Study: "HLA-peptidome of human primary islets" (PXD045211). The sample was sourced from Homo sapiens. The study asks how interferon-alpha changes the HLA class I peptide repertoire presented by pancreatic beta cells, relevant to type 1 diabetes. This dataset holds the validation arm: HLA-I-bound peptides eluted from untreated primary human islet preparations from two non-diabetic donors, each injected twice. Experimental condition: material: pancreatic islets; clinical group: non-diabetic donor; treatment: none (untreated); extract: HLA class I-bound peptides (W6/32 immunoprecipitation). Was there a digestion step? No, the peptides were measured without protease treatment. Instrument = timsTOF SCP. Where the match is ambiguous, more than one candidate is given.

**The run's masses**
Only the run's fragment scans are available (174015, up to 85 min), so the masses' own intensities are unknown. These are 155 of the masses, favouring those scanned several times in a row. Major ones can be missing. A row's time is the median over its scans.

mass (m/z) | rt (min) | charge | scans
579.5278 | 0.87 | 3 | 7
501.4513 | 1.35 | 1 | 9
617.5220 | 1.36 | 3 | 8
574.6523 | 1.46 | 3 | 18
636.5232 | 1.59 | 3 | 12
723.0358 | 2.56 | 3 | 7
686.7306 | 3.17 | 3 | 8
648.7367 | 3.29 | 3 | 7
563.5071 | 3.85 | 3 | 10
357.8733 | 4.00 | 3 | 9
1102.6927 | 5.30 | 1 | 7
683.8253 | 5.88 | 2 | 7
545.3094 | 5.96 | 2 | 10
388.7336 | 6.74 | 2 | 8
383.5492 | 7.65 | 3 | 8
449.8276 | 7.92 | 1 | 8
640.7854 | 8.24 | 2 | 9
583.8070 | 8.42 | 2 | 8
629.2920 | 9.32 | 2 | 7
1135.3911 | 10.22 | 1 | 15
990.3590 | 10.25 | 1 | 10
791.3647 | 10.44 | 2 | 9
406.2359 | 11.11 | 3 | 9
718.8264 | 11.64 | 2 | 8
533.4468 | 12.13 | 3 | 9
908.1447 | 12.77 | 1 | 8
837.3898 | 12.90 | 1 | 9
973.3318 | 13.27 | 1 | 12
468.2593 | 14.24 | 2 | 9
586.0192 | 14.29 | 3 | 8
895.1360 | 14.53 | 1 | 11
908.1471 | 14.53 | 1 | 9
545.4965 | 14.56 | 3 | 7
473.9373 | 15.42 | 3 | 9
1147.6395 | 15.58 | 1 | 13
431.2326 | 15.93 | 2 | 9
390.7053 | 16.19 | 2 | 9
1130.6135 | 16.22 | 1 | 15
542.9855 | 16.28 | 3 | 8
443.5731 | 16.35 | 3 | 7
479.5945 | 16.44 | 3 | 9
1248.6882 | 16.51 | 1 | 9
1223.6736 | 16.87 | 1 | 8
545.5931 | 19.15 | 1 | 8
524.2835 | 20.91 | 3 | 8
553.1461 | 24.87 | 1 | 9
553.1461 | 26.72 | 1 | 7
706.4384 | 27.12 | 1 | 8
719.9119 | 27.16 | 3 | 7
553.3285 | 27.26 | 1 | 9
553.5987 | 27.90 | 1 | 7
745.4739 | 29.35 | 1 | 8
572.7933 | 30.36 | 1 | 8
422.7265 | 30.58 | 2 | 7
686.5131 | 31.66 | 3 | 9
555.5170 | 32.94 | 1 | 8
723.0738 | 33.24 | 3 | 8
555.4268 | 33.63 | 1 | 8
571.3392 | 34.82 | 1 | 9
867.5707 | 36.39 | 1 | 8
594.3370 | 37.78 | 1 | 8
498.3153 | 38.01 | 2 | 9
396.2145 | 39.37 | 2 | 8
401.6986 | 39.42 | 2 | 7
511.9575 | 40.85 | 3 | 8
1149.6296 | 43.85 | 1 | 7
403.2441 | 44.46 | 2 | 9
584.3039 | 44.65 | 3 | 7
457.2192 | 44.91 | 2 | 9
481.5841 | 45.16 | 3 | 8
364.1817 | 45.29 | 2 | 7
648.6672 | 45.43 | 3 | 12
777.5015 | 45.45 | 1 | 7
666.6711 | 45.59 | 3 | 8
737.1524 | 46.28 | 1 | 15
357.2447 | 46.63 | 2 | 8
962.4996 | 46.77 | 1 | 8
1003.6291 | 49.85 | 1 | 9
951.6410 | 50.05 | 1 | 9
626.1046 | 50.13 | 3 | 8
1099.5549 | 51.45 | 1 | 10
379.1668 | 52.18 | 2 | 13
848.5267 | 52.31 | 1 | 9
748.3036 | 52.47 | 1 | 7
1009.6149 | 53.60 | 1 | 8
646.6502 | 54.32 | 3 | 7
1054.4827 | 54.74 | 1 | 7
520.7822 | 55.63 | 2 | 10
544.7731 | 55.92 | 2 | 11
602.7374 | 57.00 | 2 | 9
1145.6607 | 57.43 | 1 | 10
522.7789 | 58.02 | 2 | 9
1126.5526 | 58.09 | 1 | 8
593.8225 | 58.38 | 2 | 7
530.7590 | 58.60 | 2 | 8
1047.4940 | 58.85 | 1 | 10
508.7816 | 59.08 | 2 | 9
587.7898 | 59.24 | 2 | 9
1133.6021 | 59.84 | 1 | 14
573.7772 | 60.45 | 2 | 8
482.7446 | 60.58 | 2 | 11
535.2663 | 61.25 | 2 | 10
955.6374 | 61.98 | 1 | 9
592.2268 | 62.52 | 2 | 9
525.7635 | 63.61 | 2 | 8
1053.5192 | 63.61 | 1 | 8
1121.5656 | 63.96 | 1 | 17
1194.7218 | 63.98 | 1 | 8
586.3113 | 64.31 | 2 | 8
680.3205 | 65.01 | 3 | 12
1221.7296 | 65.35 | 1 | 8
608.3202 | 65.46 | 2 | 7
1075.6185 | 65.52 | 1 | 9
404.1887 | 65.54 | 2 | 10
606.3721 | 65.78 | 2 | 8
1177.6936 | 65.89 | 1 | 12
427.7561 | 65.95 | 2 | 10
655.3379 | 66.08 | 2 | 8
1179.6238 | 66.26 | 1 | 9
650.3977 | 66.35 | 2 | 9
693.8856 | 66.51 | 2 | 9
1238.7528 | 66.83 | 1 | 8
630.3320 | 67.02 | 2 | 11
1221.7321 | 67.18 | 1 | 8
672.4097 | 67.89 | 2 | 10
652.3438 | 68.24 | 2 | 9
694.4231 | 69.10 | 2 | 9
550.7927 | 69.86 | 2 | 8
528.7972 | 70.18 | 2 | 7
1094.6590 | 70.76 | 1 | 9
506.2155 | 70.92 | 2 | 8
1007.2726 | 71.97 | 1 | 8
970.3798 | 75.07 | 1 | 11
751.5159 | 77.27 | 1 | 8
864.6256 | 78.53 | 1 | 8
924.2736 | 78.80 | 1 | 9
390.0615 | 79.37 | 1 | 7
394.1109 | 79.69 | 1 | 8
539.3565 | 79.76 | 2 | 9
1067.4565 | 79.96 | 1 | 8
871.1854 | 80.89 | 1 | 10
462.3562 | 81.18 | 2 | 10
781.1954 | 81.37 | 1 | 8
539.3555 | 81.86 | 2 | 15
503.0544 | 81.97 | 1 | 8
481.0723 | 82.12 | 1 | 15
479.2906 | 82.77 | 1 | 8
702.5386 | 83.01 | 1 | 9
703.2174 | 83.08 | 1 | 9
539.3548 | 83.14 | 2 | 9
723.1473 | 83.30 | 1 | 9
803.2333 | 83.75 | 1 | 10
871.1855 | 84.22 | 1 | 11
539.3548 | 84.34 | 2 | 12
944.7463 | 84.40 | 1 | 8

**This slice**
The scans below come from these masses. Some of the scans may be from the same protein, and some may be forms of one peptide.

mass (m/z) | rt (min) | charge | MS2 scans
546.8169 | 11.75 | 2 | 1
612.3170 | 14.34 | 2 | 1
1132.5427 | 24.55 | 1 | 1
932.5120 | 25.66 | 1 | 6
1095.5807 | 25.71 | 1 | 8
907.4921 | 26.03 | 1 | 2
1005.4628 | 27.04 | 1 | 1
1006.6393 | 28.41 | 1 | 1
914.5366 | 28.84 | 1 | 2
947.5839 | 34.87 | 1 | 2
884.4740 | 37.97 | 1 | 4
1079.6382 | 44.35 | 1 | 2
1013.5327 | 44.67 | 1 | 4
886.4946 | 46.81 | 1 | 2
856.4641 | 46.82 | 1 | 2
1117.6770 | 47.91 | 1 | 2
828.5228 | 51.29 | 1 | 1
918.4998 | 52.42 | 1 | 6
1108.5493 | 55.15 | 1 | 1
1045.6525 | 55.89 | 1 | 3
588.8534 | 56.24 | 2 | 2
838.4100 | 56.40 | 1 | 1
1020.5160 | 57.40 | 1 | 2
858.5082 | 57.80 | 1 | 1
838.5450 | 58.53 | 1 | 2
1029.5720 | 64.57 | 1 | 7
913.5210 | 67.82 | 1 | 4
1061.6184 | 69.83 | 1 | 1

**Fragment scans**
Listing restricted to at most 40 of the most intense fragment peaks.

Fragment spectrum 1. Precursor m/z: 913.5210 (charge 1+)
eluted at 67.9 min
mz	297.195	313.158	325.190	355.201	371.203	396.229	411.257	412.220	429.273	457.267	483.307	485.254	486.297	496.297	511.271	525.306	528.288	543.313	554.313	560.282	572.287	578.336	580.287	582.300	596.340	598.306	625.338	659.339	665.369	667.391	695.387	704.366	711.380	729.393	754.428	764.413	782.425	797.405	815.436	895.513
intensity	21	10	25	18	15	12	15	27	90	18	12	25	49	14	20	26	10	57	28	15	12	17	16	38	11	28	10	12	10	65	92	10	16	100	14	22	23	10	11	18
Suggested sequence: ALWGGPISL
Confidence in the match: confident, 99%
From: Pecanex-like protein 3 (PCNX3, Q9H6A9)
What each peak is: 429.273 y4, 486.297 y5, 543.313 y6, 729.393 y7, 371.203 b3, 485.254 b5, 582.300 b6, 695.387 b7, 782.425 b8, 411.257 y4-H2O, 525.306 y6-H2O, 711.380 y7-H2O, 764.413 b8-H2O, 554.313 a6, 667.391 a7, 754.428 a8, 895.513 prec-H2O, 325.190 int(GGPI), 355.201 int(GPIS)

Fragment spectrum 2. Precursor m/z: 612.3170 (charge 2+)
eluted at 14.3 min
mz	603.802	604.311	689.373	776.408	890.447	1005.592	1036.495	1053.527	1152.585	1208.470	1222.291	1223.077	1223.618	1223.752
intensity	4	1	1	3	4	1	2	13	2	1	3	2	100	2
Suggested sequence: AVYNSWKNNK
Confidence in the match: confident, 99%
From: ATP-dependent RNA helicase DHX8 (DHX8, Q14562)
What each peak is: 689.373 y5, 776.408 y6, 890.447 y7, 1053.527 y8, 1152.585 y9, 1036.495 y8-NH3, 603.802 prec-NH3++, 1223.618 prec, 604.311 prec-NH3++ iso1

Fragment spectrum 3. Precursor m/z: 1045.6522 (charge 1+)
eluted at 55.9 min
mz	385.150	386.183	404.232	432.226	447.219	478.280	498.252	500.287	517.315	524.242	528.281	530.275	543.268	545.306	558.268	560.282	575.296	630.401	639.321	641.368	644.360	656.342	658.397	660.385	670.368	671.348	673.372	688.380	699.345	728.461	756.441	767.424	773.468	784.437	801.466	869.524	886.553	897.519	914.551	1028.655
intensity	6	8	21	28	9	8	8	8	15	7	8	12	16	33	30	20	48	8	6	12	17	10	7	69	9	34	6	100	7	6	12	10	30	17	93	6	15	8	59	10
Suggested sequence: KQFGNILIL
Confidence in the match: fairly confident, 95%
From: Spermine synthase (SMS, P52788)
What each peak is: 404.232 b3, 575.296 b5, 688.380 b6, 801.466 b7, 914.551 b8, 558.268 b5-NH3, 670.368 b6-H2O, 671.348 b6-NH3, 784.437 b7-NH3, 897.519 b8-NH3, 660.385 a6, 773.468 a7, 886.553 a8, 432.226 int(FGNI)

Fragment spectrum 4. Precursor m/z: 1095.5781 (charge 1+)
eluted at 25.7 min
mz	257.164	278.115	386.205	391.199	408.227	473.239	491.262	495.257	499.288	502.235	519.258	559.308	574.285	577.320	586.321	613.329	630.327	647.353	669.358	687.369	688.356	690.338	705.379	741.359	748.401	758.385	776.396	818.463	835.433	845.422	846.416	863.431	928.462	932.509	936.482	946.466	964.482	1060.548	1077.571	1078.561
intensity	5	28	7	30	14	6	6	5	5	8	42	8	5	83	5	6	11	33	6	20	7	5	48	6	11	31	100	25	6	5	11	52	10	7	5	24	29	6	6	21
Suggested sequence: YNIQKESTL
Confidence in the match: confident, 99%
From: Ubiquitin-ribosomal protein eL40 fusion protein (UBA52, P62987) (or a close relative)
What each peak is: 577.320 y5, 705.379 y6, 818.463 y7, 932.509 y8, 278.115 b2, 391.199 b3, 519.258 b4, 647.353 b5, 776.396 b6, 863.431 b7, 964.482 b8, 559.308 y5-H2O, 687.369 y6-H2O, 688.356 y6-NH3, 502.235 b4-NH3, 630.327 b5-NH3, 758.385 b6-H2O, 845.422 b7-H2O, 946.466 b8-H2O, 491.262 a4, 748.401 a6, 835.433 a7, 936.482 a8, 1077.571 prec-H2O, 257.164 int(QK), 386.205 int(QKE), 473.239 int(QKES), 499.288 int(IQKE)

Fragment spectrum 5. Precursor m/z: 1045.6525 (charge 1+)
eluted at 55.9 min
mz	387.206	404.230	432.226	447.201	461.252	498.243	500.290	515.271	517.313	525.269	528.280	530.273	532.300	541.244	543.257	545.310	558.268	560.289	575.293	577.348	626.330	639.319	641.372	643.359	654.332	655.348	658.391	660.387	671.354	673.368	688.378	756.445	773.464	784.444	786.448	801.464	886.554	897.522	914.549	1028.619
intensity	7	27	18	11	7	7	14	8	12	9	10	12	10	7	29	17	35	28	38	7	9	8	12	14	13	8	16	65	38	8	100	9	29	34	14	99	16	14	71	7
Same precursor as scan 3 and at about the same time. Recurring here: that scan's b3, b5, b6, b7 and b8.
Suggested sequence: KQFGNILIL
Confidence in the match: fairly confident, 95%
From: Spermine synthase (SMS, P52788)
What each peak is: 404.230 b3, 461.252 b4, 575.293 b5, 688.378 b6, 801.464 b7, 914.549 b8, 558.268 b5-NH3, 671.354 b6-NH3, 784.444 b7-NH3, 897.522 b8-NH3, 660.387 a6, 773.464 a7, 886.554 a8, 1028.619 prec-NH3, 432.226 int(FGNI), 447.201 int(QFGN)

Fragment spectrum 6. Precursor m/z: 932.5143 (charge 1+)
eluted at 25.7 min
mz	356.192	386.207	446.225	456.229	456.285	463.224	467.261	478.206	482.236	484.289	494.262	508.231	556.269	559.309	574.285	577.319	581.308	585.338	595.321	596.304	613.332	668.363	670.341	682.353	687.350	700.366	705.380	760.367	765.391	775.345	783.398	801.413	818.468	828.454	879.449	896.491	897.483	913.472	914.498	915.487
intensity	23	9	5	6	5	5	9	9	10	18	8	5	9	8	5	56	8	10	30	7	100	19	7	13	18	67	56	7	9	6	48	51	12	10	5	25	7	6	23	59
Relative to scan 4, this peptide measures about 163.06 Da lighter. Shared peaks include scan 4's y5, y6 and y7. Shifted by that mass: that scan's b4 to 356.192 (b3 here), b5 to 484.289 (b4 here), b6 to 613.332 (b5 here), b7 to 700.366 (b6 here), b8 to 801.413 (b7 here).
Suggested sequence: NIQKESTL
Confidence in the match: confident, 99%
From: Ubiquitin-ribosomal protein eL40 fusion protein (UBA52, P62987) (or a close relative)
What each peak is: 577.319 y5, 705.380 y6, 818.468 y7, 356.192 b3, 484.289 b4, 613.332 b5, 700.366 b6, 801.413 b7, 559.309 y5-H2O, 467.261 b4-NH3, 595.321 b5-H2O, 596.304 b5-NH3, 682.353 b6-H2O, 783.398 b7-H2O, 585.338 a5, 914.498 prec-H2O, 915.487 prec-NH3, 386.207 int(QKE), 446.225 int(KEST)

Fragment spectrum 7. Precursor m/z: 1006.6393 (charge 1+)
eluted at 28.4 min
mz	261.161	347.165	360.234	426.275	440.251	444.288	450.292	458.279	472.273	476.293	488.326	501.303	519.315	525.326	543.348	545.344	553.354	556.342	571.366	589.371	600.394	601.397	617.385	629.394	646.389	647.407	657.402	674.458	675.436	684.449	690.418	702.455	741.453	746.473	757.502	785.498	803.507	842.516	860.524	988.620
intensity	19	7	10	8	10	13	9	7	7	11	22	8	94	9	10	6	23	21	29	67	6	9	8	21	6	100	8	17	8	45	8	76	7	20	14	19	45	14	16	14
Suggested sequence: IFVKTLTGK
Confidence in the match: confident, 99%
From: Ubiquitin-ribosomal protein eL40 fusion protein (UBA52, P62987) (or a close relative)
What each peak is: 519.315 y5, 647.407 y6, 746.473 y7, 261.161 b2, 360.234 b3, 488.326 b4, 589.371 b5, 702.455 b6, 803.507 b7, 860.524 b8, 501.303 y5-H2O, 629.394 y6-H2O, 571.366 b5-H2O, 684.449 b6-H2O, 785.498 b7-H2O, 842.516 b8-H2O, 674.458 a6, 988.620 prec-H2O, 444.288 int(KTLT), 476.293 int(FVKT)

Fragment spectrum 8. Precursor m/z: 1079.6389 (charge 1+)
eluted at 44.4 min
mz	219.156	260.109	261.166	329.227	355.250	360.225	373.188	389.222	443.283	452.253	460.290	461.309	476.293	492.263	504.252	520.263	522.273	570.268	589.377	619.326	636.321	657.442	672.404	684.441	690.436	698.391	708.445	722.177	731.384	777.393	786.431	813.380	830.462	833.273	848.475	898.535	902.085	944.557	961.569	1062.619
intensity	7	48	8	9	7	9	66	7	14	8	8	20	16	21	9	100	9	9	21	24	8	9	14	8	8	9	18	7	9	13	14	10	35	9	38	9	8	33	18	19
Suggested sequence: MQIFVKTLT-[Amidated]
Confidence in the match: confident, 99%
From: Ubiquitin-ribosomal protein eL40 fusion protein (UBA52, P62987) (or a close relative)
What each peak is: 461.309 y4, 260.109 b2, 373.188 b3, 520.263 b4, 619.326 b5, 848.475 b7, 961.569 b8, 690.436 y6-NH3, 830.462 b7-H2O, 944.557 b8-NH3, 492.263 a4, 1062.619 prec-NH3, 261.166 int(IF), 360.225 int(IFV), 389.222 int(QIF), 476.293 int(FVKT)

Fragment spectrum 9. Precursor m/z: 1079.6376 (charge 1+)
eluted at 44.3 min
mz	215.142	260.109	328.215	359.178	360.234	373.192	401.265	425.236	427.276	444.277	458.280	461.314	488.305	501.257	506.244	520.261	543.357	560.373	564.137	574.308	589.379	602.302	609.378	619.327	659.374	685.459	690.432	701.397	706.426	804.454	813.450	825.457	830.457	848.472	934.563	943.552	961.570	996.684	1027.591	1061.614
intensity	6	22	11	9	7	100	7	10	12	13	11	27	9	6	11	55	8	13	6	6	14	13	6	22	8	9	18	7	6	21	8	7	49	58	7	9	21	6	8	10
Same precursor as scan 8 and at about the same time. The peaks in common include that scan's b2, b3, b4, b5, b7, b8 and y4.
Suggested sequence: MQIFVKTLT-[Amidated]
Confidence in the match: confident, 99%
From: Ubiquitin-ribosomal protein eL40 fusion protein (UBA52, P62987) (or a close relative)
What each peak is: 461.314 y4, 560.373 y5, 260.109 b2, 373.192 b3, 520.261 b4, 619.327 b5, 848.472 b7, 961.570 b8, 444.277 y4-NH3, 543.357 y5-NH3, 690.432 y6-NH3, 602.302 b5-NH3, 830.457 b7-H2O, 943.552 b8-H2O, 1061.614 prec-H2O, 215.142 int(TL), 360.234 int(IFV)

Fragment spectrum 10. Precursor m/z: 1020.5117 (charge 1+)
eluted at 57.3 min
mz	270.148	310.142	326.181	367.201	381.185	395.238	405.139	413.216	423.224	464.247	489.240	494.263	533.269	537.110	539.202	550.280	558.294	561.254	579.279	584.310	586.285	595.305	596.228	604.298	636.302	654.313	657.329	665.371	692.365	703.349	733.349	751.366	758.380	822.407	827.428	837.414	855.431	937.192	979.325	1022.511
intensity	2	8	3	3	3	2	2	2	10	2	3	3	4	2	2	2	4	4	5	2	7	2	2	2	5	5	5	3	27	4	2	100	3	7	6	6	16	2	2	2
Suggested sequence: PTAPPDLYF
Confidence in the match: confident, 99%
From: Monoacylglycerol lipase ABHD2 (ABHD2, P08910)
What each peak is: 654.313 y5, 751.366 y6, 822.407 y7, 270.148 b3, 367.201 b4, 464.247 b5, 579.279 b6, 692.365 b7, 855.431 b8, 636.302 y5-H2O, 733.349 y6-H2O, 561.254 b6-H2O, 837.414 b8-H2O, 827.428 a8, 310.142 int(PPD), 381.185 int(APPD), 423.224 int(PPDL), 489.240 int(PDLY), 586.285 int(PPDLY)

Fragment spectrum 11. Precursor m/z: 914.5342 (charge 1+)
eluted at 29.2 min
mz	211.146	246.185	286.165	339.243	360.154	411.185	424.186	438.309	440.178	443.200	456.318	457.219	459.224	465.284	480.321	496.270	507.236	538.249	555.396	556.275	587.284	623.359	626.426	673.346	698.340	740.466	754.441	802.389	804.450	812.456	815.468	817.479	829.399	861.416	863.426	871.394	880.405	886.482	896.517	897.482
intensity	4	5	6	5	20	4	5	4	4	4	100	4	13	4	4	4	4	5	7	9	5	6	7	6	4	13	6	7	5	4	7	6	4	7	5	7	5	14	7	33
Suggested sequence: SSNAVPLKV
Confidence in the match: confident, 99%
From: Phosphatidylinositol 4-phosphate 3-kinase C2 domain-containing subunit alpha (PIK3C2A, O00443)
What each peak is: 246.185 y2, 456.318 y4, 555.396 y5, 626.426 y6, 740.466 y7, 360.154 b4, 459.224 b5, 556.275 b6, 438.309 y4-H2O, 538.249 b6-H2O, 896.517 prec-H2O, 211.146 int(PL), 339.243 int(PLK)

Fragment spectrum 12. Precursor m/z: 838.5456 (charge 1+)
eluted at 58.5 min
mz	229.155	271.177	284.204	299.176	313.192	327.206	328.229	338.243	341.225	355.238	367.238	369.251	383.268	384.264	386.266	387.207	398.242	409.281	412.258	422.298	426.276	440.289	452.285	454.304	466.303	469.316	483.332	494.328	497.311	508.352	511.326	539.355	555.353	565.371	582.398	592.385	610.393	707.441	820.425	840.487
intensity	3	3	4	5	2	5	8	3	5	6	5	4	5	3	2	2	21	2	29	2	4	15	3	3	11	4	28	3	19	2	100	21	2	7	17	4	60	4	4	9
Suggested sequence: VLAAGVVPL
Confidence in the match: fairly confident, 90%
Next best: LVAQVVPI - doubtful, 5%
More than one peptide fits the precursor and some of the fragments.
From: Leukemia inhibitory factor (LIF, P15018)
What each peak is (first sequence): 229.155 y2, 328.229 y3, 555.353 y6, 284.204 b3, 355.238 b4, 412.258 b5, 511.326 b6, 610.393 b7, 707.441 b8, 409.281 y4-H2O, 592.385 b7-H2O, 384.264 a5, 483.332 a6, 582.398 a7, 299.176 int(AAGV), 313.192 int(LAAG), 327.206 int(AGVV)

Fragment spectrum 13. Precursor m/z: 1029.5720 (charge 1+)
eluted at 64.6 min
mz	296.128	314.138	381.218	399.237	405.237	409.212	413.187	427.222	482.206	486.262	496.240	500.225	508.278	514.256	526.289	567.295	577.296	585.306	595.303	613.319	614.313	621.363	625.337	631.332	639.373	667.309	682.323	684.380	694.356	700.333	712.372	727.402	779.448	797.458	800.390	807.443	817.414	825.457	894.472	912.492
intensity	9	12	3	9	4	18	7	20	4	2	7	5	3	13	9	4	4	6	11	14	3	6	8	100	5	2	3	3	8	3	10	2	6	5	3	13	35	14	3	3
Suggested sequence: VLWPESISV
Confidence in the match: confident, 99%
From: Interleukin-4 receptor subunit alpha (IL4R, P24394)
What each peak is: 405.237 y4, 631.332 y6, 817.414 y7, 399.237 b3, 625.337 b5, 712.372 b6, 825.457 b7, 912.492 b8, 613.319 y6-H2O, 694.356 b6-H2O, 807.443 b7-H2O, 894.472 b8-H2O, 684.380 a6, 797.458 a7, 296.128 int(PES-H2O), 314.138 int(PES), 413.187 int(WPE), 427.222 int(PESI), 500.225 int(WPES), 514.256 int(PESIS), 614.313 y6-H2O iso1

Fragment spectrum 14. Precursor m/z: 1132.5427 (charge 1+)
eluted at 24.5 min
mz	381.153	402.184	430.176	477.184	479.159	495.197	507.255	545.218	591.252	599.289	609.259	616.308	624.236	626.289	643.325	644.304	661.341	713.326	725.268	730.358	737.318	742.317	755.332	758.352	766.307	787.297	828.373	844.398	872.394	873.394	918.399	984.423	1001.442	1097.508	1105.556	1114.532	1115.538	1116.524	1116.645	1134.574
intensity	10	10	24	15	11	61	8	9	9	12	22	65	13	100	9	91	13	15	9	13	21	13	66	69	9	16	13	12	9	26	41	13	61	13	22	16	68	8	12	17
Suggested sequence: TLYEHNNEL
Confidence in the match: confident, 99%
From: Aladin (AAAS, Q9NRG9)
What each peak is: 626.289 y5, 755.332 y6, 918.399 y7, 507.255 b4, 644.304 b5, 758.352 b6, 872.394 b7, 1001.442 b8, 609.259 y5-NH3, 737.318 y6-H2O, 984.423 b8-NH3, 616.308 a5, 730.358 a6, 844.398 a7, 1114.532 prec-H2O, 381.153 int(EHN), 430.176 int(YEH), 495.197 int(EHNN)

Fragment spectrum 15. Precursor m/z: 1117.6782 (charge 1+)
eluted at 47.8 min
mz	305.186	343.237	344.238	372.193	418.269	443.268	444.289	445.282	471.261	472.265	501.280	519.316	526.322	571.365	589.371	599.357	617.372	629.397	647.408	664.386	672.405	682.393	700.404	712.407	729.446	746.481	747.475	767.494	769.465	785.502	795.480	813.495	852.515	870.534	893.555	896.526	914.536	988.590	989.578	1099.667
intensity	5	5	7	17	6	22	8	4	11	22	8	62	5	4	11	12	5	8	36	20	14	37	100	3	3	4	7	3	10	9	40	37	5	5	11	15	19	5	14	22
Relative to scan 7, the neutral mass is about 111.04 Da heavier. The peaks in common include scan 7's y5, y6 and y7. Moved by the same mass: that scan's b2 to 372.193 (b3 here), b3 to 471.261 (b4 here), b4 to 599.357 (b5 here), b5 to 700.404 (b6 here), b6 to 813.495 (b7 here).
Suggested sequence: [Gln->pyro-Glu]-QIFVKTLTGK
Confidence in the match: confident, 99%
From: Ubiquitin-ribosomal protein eL40 fusion protein (UBA52, P62987) (or a close relative)
What each peak is: 305.186 y3, 418.269 y4, 519.316 y5, 647.408 y6, 746.481 y7, 893.555 y8, 372.193 b3, 471.261 b4, 599.357 b5, 700.404 b6, 813.495 b7, 914.536 b8, 629.397 y6-H2O, 729.446 y7-NH3, 682.393 b6-H2O, 795.480 b7-H2O, 896.526 b8-H2O, 443.268 a4, 571.365 a5, 672.405 a6, 785.502 a7, 1099.667 prec-H2O, 343.237 int(KTL), 444.289 int(KTLT)

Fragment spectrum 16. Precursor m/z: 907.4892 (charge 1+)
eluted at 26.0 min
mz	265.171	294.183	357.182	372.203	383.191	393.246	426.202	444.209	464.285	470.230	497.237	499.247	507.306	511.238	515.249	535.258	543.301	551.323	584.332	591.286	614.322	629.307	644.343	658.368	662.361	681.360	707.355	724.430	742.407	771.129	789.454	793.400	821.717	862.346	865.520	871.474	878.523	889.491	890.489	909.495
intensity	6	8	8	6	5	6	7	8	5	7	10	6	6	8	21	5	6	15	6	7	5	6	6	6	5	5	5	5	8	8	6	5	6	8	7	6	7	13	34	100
Suggested sequence: NLESAVKF
Confidence in the match: fairly confident, 95%
From: Nck-associated protein 1 (NCKAP1, Q9Y2A7)
What each peak is: 294.183 y2, 393.246 y3, 464.285 y4, 551.323 y5, 357.182 b3, 444.209 b4, 515.249 b5, 614.322 b6, 742.407 b7, 662.361 y6-H2O, 426.202 b4-H2O, 497.237 b5-H2O, 724.430 b7-H2O, 889.491 prec-H2O, 890.489 prec-NH3

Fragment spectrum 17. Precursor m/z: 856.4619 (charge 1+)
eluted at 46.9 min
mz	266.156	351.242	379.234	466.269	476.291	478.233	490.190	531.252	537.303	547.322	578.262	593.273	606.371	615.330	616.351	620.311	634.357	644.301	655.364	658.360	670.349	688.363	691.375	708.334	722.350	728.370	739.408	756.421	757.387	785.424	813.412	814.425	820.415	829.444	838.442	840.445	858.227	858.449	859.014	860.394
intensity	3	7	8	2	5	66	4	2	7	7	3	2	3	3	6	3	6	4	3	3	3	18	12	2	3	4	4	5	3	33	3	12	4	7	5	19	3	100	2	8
Suggested sequence: APPLPASGF
Confidence in the match: confident, 99%
From: Protein enabled homolog (ENAH, Q8N8S7)
What each peak is: 478.233 y5, 688.363 y7, 785.424 y8, 266.156 b3, 379.234 b4, 476.291 b5, 547.322 b6, 634.357 b7, 691.375 b8, 670.349 y7-H2O, 616.351 b7-H2O, 351.242 a4, 606.371 a7, 838.442 prec-H2O, 466.269 int(PLPAS)

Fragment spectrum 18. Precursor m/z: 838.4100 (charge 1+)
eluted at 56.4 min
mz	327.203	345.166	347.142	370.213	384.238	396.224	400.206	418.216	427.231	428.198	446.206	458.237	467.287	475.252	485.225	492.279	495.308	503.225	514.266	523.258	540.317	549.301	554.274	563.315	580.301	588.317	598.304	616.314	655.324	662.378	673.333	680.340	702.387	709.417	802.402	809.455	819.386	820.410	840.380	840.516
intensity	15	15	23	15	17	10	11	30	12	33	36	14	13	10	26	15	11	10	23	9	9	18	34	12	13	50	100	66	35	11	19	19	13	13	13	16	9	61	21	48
Suggested sequence: GTMGVGLGF
Confidence in the match: confident, 99%
From: 2-hydroxyacyl-CoA lyase 1 (HACL1, Q9UJ83)
What each peak is: 492.279 y5, 549.301 y6, 680.340 y7, 347.142 b4, 446.206 b5, 503.225 b6, 616.314 b7, 673.333 b8, 428.198 b5-H2O, 485.225 b6-H2O, 598.304 b7-H2O, 655.324 b8-H2O, 418.216 a5, 588.317 a7, 820.410 prec-H2O, 327.203 int(GVGL)

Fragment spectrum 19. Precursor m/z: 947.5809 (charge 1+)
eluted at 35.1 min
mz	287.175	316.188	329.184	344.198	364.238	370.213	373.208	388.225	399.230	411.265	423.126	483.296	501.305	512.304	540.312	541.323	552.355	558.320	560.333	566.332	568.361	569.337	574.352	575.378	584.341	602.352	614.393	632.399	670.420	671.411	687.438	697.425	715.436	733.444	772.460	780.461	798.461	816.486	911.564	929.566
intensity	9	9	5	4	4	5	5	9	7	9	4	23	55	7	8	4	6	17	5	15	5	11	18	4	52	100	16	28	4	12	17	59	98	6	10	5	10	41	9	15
Suggested sequence: TLTGKTITL
Confidence in the match: confident, 99%
From: Ubiquitin-ribosomal protein eL40 fusion protein (UBA52, P62987) (or a close relative)
What each peak is: 575.378 y5, 632.399 y6, 733.444 y7, 316.188 b3, 373.208 b4, 501.305 b5, 602.352 b6, 715.436 b7, 816.486 b8, 614.393 y6-H2O, 483.296 b5-H2O, 584.341 b6-H2O, 697.425 b7-H2O, 574.352 a6, 687.438 a7, 929.566 prec-H2O, 287.175 int(TGK), 388.225 int(TGKT)

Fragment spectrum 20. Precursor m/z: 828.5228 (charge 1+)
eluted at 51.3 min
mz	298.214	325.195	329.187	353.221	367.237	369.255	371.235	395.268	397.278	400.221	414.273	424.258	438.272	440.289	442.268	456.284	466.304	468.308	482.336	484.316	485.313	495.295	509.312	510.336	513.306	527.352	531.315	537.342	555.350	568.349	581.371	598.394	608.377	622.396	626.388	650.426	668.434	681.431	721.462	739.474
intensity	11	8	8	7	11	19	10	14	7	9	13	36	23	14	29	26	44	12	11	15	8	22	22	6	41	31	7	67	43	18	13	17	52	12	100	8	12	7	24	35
Suggested sequence: LLAASVALA
Confidence in the match: fairly confident, 85%
Next best: LALASGLLA - doubtful, 15%
More than one peptide fits the precursor and some of the fragments.
From: Neuronal pentraxin-2 (NPTX2, P47972)
What each peak is (first sequence): 531.315 y6, 298.214 b3, 369.255 b4, 456.284 b5, 555.350 b6, 626.388 b7, 739.474 b8, 442.268 y5-H2O, 513.306 y6-H2O, 438.272 b5-H2O, 537.342 b6-H2O, 608.377 b7-H2O, 721.462 b8-H2O, 527.352 a6, 598.394 a7, 329.187 int(AASV), 371.235 int(SVAL)

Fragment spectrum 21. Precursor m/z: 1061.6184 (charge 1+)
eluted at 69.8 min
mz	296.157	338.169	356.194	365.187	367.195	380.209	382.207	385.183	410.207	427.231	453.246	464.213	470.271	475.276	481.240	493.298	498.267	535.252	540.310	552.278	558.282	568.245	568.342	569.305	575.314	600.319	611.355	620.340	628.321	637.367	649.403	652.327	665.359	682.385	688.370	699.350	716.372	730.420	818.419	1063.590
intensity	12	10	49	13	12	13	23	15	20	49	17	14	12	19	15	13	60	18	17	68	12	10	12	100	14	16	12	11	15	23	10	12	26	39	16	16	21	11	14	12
Suggested sequence: NQIAAALFTI
Confidence in the match: confident, 99%
From: Nck-associated protein 1 (NCKAP1, Q9Y2A7)
What each peak is: 380.209 y3, 493.298 y4, 356.194 b3, 427.231 b4, 498.267 b5, 569.305 b6, 682.385 b7, 481.240 b5-NH3, 552.278 b6-NH3, 665.359 b7-NH3, 470.271 a5

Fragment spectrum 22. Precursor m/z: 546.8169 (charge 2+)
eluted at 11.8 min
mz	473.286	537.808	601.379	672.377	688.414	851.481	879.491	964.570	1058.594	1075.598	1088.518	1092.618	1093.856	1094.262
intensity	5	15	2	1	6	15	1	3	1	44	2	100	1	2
Suggested sequence: QLYSKAVQR
Confidence in the match: confident, 99%
From: WD and tetratricopeptide repeats protein 1 (WDTC1, Q8N5D0)
What each peak is: 473.286 y4, 601.379 y5, 688.414 y6, 851.481 y7, 964.570 y8, 537.808 prec-H2O++, 1092.618 prec

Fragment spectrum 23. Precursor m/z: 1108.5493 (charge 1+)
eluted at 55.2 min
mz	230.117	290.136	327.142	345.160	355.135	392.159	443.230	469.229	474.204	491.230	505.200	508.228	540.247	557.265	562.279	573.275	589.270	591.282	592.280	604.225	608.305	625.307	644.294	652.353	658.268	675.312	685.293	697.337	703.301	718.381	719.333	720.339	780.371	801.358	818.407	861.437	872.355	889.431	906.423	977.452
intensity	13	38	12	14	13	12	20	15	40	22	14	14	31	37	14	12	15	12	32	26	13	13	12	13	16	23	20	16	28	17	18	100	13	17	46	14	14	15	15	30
Suggested sequence: TQVNNYWAL
Confidence in the match: confident, 99%
From: Sepiapterin reductase (SPR, P35270)
What each peak is: 780.371 y6, 230.117 b2, 443.230 b4, 557.265 b5, 720.339 b6, 906.423 b7, 977.452 b8, 540.247 b5-NH3, 703.301 b6-NH3, 392.159 int(NNY), 491.230 int(VNNY)

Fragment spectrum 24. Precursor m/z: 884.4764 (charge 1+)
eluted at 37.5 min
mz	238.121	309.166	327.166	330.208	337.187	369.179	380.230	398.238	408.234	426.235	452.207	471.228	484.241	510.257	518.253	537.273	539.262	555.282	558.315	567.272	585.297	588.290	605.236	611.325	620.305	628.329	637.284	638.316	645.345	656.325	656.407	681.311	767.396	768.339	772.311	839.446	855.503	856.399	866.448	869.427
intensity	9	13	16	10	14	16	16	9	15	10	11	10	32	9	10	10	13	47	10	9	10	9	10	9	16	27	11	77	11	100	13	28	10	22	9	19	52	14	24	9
Suggested sequence: APASVETPL
Confidence in the match: confident, 98%
From: Protein enabled homolog (ENAH, Q8N8S7)
What each peak is: 558.315 y5, 645.345 y6, 327.166 b4, 426.235 b5, 555.282 b6, 656.325 b7, 537.273 b6-H2O, 638.316 b7-H2O, 398.238 a5, 628.329 a7, 484.241 int(PASVE), 585.297 int(PASVET)

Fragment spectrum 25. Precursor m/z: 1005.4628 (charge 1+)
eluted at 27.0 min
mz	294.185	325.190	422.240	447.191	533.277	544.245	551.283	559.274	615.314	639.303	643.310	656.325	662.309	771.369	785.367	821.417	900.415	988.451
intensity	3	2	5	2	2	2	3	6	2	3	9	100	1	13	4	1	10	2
Suggested sequence: GYEPPVQES
Confidence in the match: confident, 99%
From: Small ribosomal subunit protein eS1 (RPS3A, P61247)
What each peak is: 559.274 y5, 656.325 y6, 785.367 y7, 447.191 b4, 544.245 b5, 643.310 b6, 771.369 b7, 900.415 b8, 639.303 y6-NH3, 615.314 a6, 294.185 int(PPV), 325.190 int(PVQ), 422.240 int(PPVQ), 551.283 int(PPVQE)

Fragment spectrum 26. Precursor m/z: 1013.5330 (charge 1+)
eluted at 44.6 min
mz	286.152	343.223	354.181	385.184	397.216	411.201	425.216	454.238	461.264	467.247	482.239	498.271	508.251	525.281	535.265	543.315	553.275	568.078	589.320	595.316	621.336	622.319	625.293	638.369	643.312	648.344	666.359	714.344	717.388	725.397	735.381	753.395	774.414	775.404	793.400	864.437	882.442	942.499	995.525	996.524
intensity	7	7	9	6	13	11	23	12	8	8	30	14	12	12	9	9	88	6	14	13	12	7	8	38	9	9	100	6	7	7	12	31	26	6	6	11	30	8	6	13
Suggested sequence: APAGGAGALSEL
Confidence in the match: confident, 99%
From: Immediate early response gene 5-like protein (IER5L, Q5T953)
What each peak is: 461.264 y4, 589.320 y6, 717.388 y8, 774.414 y9, 942.499 y11, 354.181 b5, 425.216 b6, 482.239 b7, 553.275 b8, 666.359 b9, 753.395 b10, 882.442 b11, 535.265 b8-H2O, 648.344 b9-H2O, 735.381 b10-H2O, 864.437 b11-H2O, 397.216 a6, 454.238 a7, 525.281 a8, 638.369 a9, 725.397 a10, 995.525 prec-H2O, 996.524 prec-NH3, 411.201 int(PAGGAG), 775.404 y9 iso1

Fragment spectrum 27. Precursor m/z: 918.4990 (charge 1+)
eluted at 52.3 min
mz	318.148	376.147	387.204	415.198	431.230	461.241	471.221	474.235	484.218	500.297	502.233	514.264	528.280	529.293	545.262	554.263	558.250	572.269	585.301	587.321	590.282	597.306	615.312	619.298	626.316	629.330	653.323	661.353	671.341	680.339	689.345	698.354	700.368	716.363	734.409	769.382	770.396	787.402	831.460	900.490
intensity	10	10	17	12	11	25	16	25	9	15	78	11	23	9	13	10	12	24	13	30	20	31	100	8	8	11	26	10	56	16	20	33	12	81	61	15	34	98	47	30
Suggested sequence: SPPGYLTAL
Confidence in the match: confident, 99%
From: Ectonucleoside triphosphate diphosphohydrolase 6 (ENTPD6, O75354)
What each peak is: 734.409 y7, 831.460 y8, 502.233 b5, 615.312 b6, 716.363 b7, 787.402 b8, 484.218 b5-H2O, 597.306 b6-H2O, 698.354 b7-H2O, 769.382 b8-H2O, 474.235 a5, 587.321 a6, 900.490 prec-H2O, 318.148 int(PGY), 415.198 int(PPGY), 431.230 int(PGYL), 528.280 int(PPGYL), 629.330 int(PPGYLT)

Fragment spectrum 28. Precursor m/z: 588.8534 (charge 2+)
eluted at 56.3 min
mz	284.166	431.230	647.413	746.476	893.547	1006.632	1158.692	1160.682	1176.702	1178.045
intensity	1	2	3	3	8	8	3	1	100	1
Against scan 15, this peptide measures about 59.02 Da heavier. The peaks in common include that scan's y6, y7 and y8.
Suggested sequence: [Acetyl]-QIFVKTLTGK
Confidence in the match: fairly confident, 90%
From: Ubiquitin-ribosomal protein eL40 fusion protein (UBA52, P62987) (or a close relative)
What each peak is: 647.413 y6, 746.476 y7, 893.547 y8, 1006.632 y9, 284.166 b2, 431.230 b3, 1176.702 prec

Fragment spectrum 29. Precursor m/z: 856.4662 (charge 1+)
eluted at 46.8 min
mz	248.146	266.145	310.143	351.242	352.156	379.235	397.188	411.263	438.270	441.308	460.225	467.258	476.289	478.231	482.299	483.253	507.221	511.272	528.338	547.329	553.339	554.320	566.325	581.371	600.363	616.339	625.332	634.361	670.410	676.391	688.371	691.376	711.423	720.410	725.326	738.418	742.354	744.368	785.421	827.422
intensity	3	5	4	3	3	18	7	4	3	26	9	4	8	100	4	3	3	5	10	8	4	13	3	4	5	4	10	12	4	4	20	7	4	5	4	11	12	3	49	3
Same precursor as scan 17 and at about the same time. Recurring here: scan 17's b4, b5, b6, b7, b8, y5, y7 and y8.
Suggested sequence: APPLPASGF
Confidence in the match: confident, 99%
From: Protein enabled homolog (ENAH, Q8N8S7)
What each peak is: 310.143 y3, 478.231 y5, 688.371 y7, 785.421 y8, 266.145 b3, 379.235 b4, 476.289 b5, 547.329 b6, 634.361 b7, 691.376 b8, 460.225 y5-H2O, 616.339 b7-H2O, 351.242 a4

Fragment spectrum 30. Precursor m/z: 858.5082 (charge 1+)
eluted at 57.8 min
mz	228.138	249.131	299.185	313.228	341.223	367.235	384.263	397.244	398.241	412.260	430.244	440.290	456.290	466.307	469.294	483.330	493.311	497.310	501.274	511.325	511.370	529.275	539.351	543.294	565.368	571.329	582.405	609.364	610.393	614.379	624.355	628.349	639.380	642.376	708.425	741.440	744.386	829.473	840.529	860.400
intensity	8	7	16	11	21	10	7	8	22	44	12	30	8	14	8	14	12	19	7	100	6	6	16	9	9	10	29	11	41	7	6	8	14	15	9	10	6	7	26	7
Suggested sequence: VLAGVAVMV
Confidence in the match: fairly confident, 90%
From: Multidrug resistance-associated protein 1 (ABCC1, P33527)
What each peak is: 249.131 y2, 341.223 b4, 440.290 b5, 511.325 b6, 610.393 b7, 741.440 b8, 493.311 b6-H2O, 313.228 a4, 483.330 a6, 582.405 a7, 840.529 prec-H2O, 228.138 int(AGV)

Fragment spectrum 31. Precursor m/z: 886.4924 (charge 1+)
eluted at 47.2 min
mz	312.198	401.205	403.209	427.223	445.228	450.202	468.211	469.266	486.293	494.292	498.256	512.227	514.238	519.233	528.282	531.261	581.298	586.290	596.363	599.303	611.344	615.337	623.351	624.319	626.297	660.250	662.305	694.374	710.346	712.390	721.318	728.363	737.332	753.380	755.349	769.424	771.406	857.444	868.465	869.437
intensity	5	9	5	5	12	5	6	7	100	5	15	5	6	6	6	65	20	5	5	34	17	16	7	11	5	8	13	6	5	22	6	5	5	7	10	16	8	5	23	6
Suggested sequence: ASIEPLTGV
Confidence in the match: confident, 99%
From: Cullin-7 (CUL7, Q14999)
What each peak is: 486.293 y5, 615.337 y6, 401.205 b4, 498.256 b5, 611.344 b6, 712.390 b7, 694.374 b7-H2O, 312.198 int(PLT), 427.223 int(SIEP)

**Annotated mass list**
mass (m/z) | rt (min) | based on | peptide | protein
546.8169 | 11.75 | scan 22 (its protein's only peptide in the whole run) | QLYSKAVQR | WDTC1 (rests on one peptide)
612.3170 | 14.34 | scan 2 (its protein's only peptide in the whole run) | AVYNSWKNNK | DHX8 (rests on one peptide)
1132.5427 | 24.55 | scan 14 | TLYEHNNEL | AAAS
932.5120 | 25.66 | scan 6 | NIQKESTL | UBA52 (or a close relative)
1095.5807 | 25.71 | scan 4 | YNIQKESTL | UBA52 (or a close relative)
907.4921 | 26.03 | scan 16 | NLESAVKF | NCKAP1
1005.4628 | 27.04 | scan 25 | GYEPPVQES | RPS3A
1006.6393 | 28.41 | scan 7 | IFVKTLTGK | UBA52 (or a close relative)
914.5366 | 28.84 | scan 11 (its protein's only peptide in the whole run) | SSNAVPLKV | PIK3C2A (rests on one peptide)
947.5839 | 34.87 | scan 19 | TLTGKTITL | UBA52 (or a close relative)
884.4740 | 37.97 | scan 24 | APASVETPL | ENAH
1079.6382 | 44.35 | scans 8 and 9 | MQIFVKTLT-[Amidated] | UBA52 (or a close relative)
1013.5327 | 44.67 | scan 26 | APAGGAGALSEL | IER5L
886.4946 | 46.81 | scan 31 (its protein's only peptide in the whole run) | ASIEPLTGV | CUL7 (rests on one peptide)
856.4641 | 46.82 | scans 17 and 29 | APPLPASGF | ENAH
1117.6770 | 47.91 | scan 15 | [Gln->pyro-Glu]-QIFVKTLTGK | UBA52 (or a close relative)
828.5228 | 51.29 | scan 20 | LLAASVALA | NPTX2
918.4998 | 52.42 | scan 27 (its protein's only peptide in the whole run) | SPPGYLTAL | ENTPD6 (rests on one peptide)
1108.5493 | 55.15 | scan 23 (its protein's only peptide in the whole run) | TQVNNYWAL | SPR (rests on one peptide)
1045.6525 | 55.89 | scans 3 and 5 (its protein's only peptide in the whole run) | KQFGNILIL | SMS (rests on one peptide)
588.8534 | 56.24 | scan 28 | [Acetyl]-QIFVKTLTGK | UBA52 (or a close relative)
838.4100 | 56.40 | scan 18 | GTMGVGLGF | HACL1
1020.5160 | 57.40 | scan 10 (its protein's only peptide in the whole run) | PTAPPDLYF | ABHD2 (rests on one peptide)
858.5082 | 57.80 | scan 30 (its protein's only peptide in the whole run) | VLAGVAVMV | ABCC1 (rests on one peptide)
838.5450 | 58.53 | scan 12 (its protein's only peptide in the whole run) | VLAAGVVPL | LIF (rests on one peptide)
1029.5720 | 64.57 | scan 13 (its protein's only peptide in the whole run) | VLWPESISV | IL4R (rests on one peptide)
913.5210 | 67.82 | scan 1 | ALWGGPISL | PCNX3
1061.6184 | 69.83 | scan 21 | NQIAAALFTI | NCKAP1

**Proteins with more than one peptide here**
- Scans 4, 6, 7, 8, 9, 15, 19 and 28: 6 peptides of Ubiquitin-ribosomal protein eL40 fusion protein (UBA52, P62987). These scans cover residues 1-15 and 59-67 of its 128 residues. Each could also come from a close relative.
- Scans 16 and 21: 2 peptides of Nck-associated protein 1 (NCKAP1, Q9Y2A7). These scans cover residues 52-59 and 1037-1046 of its 1128 residues.
- Scans 17, 24 and 29: 2 peptides of Protein enabled homolog (ENAH, Q8N8S7). These scans cover residues 269-277 and 369-377 of its 591 residues.